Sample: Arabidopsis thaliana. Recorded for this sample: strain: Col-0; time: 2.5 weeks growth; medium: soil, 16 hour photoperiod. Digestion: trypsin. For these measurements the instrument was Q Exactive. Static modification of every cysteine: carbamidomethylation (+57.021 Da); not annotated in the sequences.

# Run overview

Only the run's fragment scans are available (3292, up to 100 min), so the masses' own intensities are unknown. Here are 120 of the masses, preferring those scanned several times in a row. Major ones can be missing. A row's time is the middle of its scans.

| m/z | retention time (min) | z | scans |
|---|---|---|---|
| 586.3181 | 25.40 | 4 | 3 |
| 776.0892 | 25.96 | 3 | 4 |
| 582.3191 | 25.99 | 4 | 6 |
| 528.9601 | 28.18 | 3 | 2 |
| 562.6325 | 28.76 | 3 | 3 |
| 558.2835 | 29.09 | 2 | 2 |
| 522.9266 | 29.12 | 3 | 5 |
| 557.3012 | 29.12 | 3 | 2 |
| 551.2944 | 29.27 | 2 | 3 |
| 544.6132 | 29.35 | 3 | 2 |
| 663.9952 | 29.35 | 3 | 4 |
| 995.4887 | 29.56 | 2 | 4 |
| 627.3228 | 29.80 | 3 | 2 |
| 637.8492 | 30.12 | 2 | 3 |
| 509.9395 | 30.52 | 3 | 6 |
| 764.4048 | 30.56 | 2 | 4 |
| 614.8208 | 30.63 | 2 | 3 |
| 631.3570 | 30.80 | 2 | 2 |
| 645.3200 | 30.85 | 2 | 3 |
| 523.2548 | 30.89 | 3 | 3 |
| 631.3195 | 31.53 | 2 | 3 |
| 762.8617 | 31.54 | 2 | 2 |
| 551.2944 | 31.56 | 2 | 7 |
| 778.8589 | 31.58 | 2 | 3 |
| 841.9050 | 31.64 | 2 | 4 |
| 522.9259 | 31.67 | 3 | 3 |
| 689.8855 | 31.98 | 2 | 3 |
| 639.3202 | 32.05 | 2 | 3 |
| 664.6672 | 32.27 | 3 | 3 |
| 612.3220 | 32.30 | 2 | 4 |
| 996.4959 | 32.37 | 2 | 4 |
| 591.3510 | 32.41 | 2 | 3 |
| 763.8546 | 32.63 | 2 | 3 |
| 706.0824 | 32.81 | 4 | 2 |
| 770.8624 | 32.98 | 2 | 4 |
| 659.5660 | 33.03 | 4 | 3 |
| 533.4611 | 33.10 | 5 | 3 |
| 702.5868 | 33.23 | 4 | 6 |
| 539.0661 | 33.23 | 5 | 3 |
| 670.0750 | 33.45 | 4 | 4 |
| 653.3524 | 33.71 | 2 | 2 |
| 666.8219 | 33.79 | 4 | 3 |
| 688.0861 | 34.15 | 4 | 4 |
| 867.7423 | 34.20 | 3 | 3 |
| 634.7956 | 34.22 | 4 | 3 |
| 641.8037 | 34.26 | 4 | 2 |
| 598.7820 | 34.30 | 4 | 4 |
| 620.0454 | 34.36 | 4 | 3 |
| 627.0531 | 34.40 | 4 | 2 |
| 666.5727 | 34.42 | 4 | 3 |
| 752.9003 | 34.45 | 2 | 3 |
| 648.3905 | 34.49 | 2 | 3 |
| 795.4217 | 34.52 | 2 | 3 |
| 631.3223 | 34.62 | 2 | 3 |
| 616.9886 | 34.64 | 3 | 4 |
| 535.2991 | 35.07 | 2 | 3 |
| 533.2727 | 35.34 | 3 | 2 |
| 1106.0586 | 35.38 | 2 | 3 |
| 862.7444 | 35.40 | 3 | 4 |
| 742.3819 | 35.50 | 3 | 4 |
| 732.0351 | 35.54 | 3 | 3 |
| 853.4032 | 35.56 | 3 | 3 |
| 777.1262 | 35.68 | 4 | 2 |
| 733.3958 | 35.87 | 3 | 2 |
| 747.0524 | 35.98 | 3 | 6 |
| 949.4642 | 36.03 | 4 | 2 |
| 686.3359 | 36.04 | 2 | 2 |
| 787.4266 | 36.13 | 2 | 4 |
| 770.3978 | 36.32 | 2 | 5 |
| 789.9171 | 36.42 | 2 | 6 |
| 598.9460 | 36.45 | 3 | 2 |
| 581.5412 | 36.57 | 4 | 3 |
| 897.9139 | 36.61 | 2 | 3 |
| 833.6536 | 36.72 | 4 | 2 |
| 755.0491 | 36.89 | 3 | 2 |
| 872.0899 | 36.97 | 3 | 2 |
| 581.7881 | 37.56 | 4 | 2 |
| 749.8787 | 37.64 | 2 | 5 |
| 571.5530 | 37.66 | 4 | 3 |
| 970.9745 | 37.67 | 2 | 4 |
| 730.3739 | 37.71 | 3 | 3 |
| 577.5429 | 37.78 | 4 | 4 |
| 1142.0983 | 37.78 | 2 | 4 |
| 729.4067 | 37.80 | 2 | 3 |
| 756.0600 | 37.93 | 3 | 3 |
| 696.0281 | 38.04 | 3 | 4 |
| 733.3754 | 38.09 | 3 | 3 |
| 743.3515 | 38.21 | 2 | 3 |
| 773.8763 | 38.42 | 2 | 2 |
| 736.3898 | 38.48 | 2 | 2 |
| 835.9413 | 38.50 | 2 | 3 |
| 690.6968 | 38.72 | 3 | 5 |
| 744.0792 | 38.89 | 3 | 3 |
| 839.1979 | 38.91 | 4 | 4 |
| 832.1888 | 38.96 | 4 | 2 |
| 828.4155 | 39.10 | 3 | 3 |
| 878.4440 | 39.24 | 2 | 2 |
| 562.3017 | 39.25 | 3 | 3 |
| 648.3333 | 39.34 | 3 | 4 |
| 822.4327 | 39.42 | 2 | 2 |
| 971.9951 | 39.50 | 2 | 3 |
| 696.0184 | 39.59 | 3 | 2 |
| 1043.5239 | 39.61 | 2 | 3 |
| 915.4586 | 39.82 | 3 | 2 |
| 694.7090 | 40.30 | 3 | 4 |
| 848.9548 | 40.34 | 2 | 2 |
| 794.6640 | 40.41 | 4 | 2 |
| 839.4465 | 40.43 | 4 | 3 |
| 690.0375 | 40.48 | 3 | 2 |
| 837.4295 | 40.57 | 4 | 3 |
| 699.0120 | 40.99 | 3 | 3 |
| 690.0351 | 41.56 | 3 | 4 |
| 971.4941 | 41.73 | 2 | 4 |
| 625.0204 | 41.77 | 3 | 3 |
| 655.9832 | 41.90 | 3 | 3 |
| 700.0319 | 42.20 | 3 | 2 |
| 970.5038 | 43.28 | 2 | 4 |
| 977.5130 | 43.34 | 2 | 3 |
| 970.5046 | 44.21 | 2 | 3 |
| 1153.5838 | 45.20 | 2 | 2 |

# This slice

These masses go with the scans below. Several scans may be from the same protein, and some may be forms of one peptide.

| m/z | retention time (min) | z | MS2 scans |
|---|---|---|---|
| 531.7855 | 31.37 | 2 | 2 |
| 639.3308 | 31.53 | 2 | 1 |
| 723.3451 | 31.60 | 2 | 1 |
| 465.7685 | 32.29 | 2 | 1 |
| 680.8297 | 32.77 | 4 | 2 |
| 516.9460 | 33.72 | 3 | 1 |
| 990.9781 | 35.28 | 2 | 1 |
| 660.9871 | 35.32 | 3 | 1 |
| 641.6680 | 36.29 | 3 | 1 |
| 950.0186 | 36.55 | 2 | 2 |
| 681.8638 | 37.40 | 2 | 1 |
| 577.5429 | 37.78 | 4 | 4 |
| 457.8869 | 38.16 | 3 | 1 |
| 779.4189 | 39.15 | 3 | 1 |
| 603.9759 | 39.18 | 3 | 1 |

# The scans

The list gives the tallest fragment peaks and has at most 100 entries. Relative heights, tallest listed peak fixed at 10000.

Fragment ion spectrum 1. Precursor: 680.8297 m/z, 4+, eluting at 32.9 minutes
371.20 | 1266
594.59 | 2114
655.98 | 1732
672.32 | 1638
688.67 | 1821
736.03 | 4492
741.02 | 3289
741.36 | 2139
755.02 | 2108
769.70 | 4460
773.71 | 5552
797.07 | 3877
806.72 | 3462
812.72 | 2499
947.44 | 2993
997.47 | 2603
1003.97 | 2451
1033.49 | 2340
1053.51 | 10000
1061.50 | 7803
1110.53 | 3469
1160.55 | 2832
Call: unidentified

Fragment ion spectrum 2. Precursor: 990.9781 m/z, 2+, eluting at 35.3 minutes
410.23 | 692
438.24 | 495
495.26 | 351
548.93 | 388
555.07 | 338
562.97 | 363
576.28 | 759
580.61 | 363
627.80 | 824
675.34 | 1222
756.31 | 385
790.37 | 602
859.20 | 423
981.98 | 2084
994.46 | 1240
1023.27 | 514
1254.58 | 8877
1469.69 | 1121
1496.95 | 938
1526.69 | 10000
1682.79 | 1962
Call: QGLGVGGGTPYGFDVGQSER
Confidence: very likely
Not ruled out: none in contention
Protein: Peptidyl-prolyl cis-trans isomerase FKBP16-4, chloroplastic (FKBP16-4, Q9SR70)
Peak assignments: 576.28 y5, 675.34 y6, 790.37 y7, 994.46 y9, 1254.58 y11, 627.80 y11^2, 1469.69 y14, 1526.69 y15, 1682.79 y17, 438.24 b5-17, 495.26 b6-17, 981.98 prec-18^2

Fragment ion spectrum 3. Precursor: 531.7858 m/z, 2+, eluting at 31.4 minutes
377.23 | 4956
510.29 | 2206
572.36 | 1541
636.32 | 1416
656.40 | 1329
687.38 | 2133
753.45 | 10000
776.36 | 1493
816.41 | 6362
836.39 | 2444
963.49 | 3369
Call: VFEDNGLIR
Confidence: very likely
Not ruled out: none in contention
Protein: Putative 4-hydroxy-4-methyl-2-oxoglutarate aldolase 1 (At3g02770, Q9M8R9) (or a close relative)
Peak assignments: 572.36 y5, 687.38 y6, 816.41 y7, 963.49 y8

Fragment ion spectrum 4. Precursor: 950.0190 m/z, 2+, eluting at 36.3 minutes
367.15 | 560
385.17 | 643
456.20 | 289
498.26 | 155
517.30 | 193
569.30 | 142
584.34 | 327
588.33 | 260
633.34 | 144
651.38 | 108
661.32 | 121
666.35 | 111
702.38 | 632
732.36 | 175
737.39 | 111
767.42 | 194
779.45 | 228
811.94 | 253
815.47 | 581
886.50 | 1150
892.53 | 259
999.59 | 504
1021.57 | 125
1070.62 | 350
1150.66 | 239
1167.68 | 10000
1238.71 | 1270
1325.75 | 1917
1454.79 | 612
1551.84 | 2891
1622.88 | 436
Call: LYAPESAPALALNAQIEK
Confidence: near certain
Not ruled out: none in contention
Protein: Photosystem I reaction center subunit III, chloroplastic (PSAF, Q9SHE8)
Peak assignments: 517.30 y4, 588.33 y5, 702.38 y6, 815.47 y7, 886.50 y8, 999.59 y9, 1070.62 y10, 1167.68 y11, 584.34 y11^2, 1238.71 y12, 1325.75 y13, 1454.79 y14, 1551.84 y15, 1622.88 y16, 811.94 y16^2, 661.32 b6, 732.36 b7, 1150.66 y11-17, 767.42 y15-18^2, 385.17 internal APES

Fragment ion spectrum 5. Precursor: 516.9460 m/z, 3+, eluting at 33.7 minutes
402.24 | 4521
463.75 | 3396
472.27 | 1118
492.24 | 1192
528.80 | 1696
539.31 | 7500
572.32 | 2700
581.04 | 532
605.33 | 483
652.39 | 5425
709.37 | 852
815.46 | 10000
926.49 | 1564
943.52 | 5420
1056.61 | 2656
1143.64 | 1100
Call: IEYSLQYIHGIGR
Confidence: near certain
Not ruled out: none in contention
Protein: Small ribosomal subunit protein uS13c (RPS13, P42732)
Peak assignments: 402.24 y4, 539.31 y5, 652.39 y6, 815.46 y7, 943.52 y8, 472.27 y8^2, 1056.61 y9, 528.80 y9^2, 1143.64 y10, 572.32 y10^2, 926.49 y8-17, 463.75 y8-17^2, 709.37 y12-18^2

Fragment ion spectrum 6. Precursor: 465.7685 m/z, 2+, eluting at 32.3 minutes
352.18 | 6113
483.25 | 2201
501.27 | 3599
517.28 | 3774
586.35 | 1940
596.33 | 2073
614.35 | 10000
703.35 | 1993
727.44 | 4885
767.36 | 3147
Call: KSVADILGQ
Confidence: likely
Not ruled out: none in contention
Protein: Protein CURVATURE THYLAKOID 1C, chloroplastic (CURT1C, Q9M812), if the peptide is right
Peak assignments: 501.27 b5, 614.35 b6, 727.44 b7, 483.25 b5-18, 586.35 a6

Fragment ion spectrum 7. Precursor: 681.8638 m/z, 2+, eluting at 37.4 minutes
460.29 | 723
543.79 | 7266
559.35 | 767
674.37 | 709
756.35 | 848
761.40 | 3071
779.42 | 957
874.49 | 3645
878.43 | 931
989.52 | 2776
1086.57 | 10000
Call: YLPDLSDVELAK
Confidence: near certain
Not ruled out: none in contention
Protein: Ribulose bisphosphate carboxylase small subunit 2B, chloroplastic (RBCS-2B, P10797) (or a close relative)
Peak assignments: 559.35 y5, 674.37 y6, 761.40 y7, 874.49 y8, 989.52 y9, 1086.57 y10, 543.79 y10^2

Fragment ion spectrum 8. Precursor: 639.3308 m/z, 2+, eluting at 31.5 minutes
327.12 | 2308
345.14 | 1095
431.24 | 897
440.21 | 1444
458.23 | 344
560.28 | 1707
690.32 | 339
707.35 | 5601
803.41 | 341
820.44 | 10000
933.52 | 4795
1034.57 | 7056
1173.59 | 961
Call: NETILFEQQR
Confidence: near certain
Not ruled out: none in contention
Protein: ATP synthase subunit b, chloroplastic (atpF, P56759)
Peak assignments: 431.24 y3, 560.28 y4, 707.35 y5, 820.44 y6, 933.52 y7, 1034.57 y8, 458.23 b4, 690.32 y5-17, 803.41 y6-17

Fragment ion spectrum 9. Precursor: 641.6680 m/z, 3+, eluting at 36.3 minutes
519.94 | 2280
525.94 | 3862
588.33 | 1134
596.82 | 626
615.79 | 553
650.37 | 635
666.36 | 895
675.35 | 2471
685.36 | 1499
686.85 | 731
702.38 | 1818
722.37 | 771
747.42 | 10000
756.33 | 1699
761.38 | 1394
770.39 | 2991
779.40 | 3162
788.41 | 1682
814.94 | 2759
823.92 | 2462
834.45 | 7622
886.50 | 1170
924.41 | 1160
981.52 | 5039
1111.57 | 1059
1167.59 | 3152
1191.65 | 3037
Call: unknown

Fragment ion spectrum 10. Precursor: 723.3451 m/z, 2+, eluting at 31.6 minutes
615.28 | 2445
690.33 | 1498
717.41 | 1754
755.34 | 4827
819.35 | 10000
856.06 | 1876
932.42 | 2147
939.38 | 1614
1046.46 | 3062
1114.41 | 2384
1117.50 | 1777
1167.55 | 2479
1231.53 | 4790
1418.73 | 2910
Call: TINANIGM[+15.9949]FGTM[+31.9898]K
Confidence: very likely
Not ruled out: none in contention
Protein: ATP synthase subunit b, chloroplastic (atpF, P56759)
Peak assignments: 615.28 y5, 819.35 y7, 932.42 y8, 1046.46 y9, 1117.50 y10, 1231.53 y11, 1167.55 y11-64

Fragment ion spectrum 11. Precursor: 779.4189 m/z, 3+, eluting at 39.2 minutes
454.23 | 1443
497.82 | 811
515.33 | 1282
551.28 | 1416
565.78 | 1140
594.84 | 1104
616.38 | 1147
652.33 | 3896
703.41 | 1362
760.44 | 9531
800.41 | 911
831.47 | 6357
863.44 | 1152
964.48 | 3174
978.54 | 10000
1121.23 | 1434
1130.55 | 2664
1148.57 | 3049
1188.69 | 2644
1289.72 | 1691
Call: TPPQLDPNTPSPIFAGSTGGLLR
Confidence: very likely
Not ruled out: none in contention
Protein: Photosystem I reaction center subunit II-1, chloroplastic (psaD1, Q9S7H1) (or a close relative)
Peak assignments: 515.33 y5, 616.38 y6, 703.41 y7, 760.44 y8, 831.47 y9, 978.54 y10, 1188.69 y12, 594.84 y12^2, 652.33 b6, 863.44 b8, 964.48 b9, 1148.57 b11, 1130.55 b11-18, 454.23 internal PQLD, 551.28 internal PPQLD

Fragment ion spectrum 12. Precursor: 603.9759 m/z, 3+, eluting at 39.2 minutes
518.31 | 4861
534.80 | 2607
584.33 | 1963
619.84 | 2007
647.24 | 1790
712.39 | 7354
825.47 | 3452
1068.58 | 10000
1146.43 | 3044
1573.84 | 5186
Call: DNGDGIAVGWLGHPVFR
Confidence: very likely
Not ruled out: none in contention
Protein: Photosystem II CP47 reaction center protein (psbB, P56777)
Peak assignments: 518.31 y4, 712.39 y6, 825.47 y7, 1068.58 y9, 534.80 y9^2, 584.33 y10^2, 619.84 y11^2

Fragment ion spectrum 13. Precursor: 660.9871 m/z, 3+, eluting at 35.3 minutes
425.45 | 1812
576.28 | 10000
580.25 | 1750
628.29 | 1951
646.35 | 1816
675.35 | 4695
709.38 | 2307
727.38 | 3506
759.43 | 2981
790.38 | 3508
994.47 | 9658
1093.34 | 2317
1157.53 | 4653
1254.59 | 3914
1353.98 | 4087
Same neutral mass as scan 2, in a different charge state and at about the same time. Shared peaks include scan 2's y5, y6, y7, y9 and y11.
Call: QGLGVGGGTPYGFDVGQSER
Confidence: very likely
Not ruled out: none in contention
Protein: Peptidyl-prolyl cis-trans isomerase FKBP16-4, chloroplastic (FKBP16-4, Q9SR70)
Peak assignments: 576.28 y5, 675.35 y6, 790.38 y7, 994.47 y9, 1157.53 y10, 1254.59 y11, 727.38 b9, 709.38 b9-18

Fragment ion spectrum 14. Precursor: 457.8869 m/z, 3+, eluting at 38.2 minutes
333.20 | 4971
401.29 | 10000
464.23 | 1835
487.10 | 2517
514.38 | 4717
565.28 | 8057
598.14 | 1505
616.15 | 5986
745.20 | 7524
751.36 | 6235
Call: DM[+15.9949]AEEELIILR with an aluminium ion in place of three protons (+23.958 Da) (unlocalised)
Confidence: very likely
Not ruled out: none in contention
Protein: Small ribosomal subunit protein uS13c (RPS13, P42732)
Peak assignments: 401.29 y3, 514.38 y4, 616.15 b5, 745.20 b6, 598.14 b5-18

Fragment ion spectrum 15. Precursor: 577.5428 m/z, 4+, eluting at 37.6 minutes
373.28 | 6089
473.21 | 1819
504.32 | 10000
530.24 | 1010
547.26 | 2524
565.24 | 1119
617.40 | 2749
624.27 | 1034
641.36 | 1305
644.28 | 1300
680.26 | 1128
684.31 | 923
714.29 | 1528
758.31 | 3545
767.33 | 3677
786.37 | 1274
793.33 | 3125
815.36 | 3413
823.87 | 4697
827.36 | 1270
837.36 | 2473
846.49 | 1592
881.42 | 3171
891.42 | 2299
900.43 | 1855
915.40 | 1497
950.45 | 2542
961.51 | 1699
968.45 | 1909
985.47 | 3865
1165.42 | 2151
Call: no confident match

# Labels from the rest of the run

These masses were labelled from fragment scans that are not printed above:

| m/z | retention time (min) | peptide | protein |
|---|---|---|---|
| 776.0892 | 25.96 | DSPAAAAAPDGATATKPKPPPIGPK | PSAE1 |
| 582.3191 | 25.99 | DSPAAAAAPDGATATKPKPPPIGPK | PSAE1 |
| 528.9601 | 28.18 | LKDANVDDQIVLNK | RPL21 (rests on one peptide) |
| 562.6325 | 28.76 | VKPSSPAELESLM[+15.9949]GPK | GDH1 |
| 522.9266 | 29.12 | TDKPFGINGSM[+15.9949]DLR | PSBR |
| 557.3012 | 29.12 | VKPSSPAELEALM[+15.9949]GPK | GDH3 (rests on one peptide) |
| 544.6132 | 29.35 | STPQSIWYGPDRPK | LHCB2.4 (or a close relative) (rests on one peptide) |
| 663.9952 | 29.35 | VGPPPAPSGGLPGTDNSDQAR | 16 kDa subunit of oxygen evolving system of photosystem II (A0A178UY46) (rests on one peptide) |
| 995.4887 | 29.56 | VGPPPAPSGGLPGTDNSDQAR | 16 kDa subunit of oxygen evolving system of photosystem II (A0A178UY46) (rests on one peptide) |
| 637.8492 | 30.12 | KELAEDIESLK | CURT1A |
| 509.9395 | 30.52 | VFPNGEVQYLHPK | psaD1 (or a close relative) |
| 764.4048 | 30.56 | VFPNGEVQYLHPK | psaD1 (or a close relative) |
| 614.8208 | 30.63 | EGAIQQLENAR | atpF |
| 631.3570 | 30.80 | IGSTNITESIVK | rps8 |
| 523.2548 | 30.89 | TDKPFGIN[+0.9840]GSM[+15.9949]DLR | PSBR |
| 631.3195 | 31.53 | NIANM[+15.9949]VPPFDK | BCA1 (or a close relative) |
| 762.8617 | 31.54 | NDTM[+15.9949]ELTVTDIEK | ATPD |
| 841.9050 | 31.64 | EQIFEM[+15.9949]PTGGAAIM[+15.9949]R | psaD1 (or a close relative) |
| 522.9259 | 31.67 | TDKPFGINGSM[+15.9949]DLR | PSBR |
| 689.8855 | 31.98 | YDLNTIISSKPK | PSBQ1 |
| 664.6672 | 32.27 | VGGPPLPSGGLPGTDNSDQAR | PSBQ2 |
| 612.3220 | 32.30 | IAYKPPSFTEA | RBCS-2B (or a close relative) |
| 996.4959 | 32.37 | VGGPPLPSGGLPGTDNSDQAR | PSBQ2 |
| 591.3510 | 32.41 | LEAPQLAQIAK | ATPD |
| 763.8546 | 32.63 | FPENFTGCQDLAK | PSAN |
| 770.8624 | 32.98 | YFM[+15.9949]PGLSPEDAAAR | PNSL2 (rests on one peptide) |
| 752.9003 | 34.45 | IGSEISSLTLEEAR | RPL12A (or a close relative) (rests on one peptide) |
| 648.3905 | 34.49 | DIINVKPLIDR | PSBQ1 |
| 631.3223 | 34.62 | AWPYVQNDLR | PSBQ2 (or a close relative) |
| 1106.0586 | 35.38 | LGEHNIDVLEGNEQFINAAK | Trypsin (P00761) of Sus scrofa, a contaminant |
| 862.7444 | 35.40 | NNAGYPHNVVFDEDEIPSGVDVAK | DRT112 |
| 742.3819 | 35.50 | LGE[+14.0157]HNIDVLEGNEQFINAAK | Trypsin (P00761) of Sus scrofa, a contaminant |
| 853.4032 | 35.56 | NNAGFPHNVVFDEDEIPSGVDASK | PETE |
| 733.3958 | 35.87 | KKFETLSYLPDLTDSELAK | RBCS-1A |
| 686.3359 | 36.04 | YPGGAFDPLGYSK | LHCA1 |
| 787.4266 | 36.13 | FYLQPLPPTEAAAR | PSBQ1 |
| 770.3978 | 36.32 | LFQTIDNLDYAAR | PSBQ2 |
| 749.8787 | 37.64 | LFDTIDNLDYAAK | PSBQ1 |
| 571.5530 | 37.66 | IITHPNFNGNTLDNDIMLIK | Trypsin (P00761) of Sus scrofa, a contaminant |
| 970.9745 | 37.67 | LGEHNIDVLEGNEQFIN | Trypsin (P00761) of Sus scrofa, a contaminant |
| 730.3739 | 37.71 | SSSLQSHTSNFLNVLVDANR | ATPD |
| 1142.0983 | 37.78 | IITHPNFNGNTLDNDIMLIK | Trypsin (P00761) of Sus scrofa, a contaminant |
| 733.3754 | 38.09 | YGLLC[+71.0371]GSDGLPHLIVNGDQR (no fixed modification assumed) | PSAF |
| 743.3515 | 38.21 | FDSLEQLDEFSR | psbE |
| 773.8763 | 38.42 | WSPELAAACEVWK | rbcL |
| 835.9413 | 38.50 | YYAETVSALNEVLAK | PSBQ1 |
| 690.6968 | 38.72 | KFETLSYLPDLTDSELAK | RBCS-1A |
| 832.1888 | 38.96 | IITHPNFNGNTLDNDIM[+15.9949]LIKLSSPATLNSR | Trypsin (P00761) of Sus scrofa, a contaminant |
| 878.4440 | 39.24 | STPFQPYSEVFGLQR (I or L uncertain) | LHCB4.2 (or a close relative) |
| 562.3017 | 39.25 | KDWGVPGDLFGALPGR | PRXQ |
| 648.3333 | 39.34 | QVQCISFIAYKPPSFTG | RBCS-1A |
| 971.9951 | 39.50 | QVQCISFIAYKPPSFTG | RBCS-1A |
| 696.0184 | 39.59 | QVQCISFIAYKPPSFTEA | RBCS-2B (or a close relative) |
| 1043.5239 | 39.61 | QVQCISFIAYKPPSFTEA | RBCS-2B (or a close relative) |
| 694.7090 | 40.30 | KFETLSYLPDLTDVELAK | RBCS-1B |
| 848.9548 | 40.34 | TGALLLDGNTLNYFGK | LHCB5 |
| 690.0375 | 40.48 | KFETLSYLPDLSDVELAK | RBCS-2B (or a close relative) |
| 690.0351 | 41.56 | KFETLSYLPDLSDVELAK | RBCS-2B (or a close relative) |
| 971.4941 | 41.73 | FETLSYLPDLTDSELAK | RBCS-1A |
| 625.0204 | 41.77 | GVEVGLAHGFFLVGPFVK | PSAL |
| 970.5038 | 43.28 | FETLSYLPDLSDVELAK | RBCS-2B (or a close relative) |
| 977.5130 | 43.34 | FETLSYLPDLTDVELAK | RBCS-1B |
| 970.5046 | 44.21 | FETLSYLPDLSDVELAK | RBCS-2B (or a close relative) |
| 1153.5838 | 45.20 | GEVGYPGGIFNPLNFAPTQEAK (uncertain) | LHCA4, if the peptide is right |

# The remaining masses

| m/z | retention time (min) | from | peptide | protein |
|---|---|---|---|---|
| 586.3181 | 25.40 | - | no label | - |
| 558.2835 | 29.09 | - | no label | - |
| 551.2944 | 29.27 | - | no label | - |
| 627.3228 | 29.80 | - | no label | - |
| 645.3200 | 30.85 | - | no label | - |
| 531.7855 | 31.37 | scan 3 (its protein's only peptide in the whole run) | VFEDNGLIR | At3g02770 (or a close relative) (rests on one peptide) |
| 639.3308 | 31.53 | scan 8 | NETILFEQQR | atpF |
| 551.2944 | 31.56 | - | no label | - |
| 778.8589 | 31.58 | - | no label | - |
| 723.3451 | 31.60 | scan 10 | TINANIGM[+15.9949]FGTM[+31.9898]K | atpF |
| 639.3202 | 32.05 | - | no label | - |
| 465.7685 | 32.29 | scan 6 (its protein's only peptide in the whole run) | KSVADILGQ (uncertain) | CURT1C, if the peptide is right (rests on one peptide) |
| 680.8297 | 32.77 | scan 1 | no label | - |
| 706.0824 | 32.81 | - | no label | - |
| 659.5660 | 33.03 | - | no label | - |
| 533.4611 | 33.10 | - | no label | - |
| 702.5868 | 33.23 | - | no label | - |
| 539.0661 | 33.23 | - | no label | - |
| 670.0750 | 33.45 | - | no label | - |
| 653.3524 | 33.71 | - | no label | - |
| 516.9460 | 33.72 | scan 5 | IEYSLQYIHGIGR | RPS13 |
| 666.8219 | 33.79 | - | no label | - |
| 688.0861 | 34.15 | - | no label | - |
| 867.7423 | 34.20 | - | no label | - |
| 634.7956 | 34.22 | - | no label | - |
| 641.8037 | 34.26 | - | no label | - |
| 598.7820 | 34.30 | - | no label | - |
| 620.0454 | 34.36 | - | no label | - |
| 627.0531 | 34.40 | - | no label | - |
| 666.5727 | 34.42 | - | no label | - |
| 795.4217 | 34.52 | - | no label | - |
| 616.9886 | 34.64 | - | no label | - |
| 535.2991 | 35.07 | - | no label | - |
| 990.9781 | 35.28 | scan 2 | QGLGVGGGTPYGFDVGQSER | FKBP16-4 |
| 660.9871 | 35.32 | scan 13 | QGLGVGGGTPYGFDVGQSER | FKBP16-4 |
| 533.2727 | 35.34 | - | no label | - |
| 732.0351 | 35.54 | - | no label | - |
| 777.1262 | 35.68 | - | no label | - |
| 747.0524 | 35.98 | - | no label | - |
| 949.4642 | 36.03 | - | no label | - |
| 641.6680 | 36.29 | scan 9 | no label | - |
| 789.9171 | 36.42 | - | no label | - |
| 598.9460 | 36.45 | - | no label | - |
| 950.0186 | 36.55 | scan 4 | LYAPESAPALALNAQIEK | PSAF |
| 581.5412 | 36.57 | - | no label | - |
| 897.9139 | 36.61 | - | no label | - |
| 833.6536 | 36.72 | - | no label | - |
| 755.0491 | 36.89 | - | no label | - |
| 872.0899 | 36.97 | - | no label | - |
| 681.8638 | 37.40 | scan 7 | YLPDLSDVELAK | RBCS-2B (or a close relative) |
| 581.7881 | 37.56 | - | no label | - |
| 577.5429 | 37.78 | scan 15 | no label | - |
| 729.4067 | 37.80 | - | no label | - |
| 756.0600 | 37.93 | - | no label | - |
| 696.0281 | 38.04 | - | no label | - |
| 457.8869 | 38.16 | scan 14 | DM[+15.9949]AEEELIILR + an aluminium ion in place of three protons (+23.958 Da) (site open) | RPS13 |
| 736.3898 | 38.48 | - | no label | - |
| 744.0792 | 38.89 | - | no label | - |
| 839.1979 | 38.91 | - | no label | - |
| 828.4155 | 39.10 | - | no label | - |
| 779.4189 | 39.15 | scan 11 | TPPQLDPNTPSPIFAGSTGGLLR | psaD1 (or a close relative) |
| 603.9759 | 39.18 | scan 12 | DNGDGIAVGWLGHPVFR | psbB |
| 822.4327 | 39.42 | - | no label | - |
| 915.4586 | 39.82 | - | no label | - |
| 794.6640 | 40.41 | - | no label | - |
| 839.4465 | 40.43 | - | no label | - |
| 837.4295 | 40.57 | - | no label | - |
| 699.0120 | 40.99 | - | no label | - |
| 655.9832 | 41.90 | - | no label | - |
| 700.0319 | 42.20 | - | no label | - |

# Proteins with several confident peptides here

- Scans 5 and 14: 2 peptides of Small ribosomal subunit protein uS13c (RPS13, P42732). These scans cover residues 61-73 and 92-102 of its 169 residues.
- Scans 8 and 10: 2 peptides of ATP synthase subunit b, chloroplastic (atpF, P56759). These scans cover residues 126-135 and 168-180 of its 184 residues.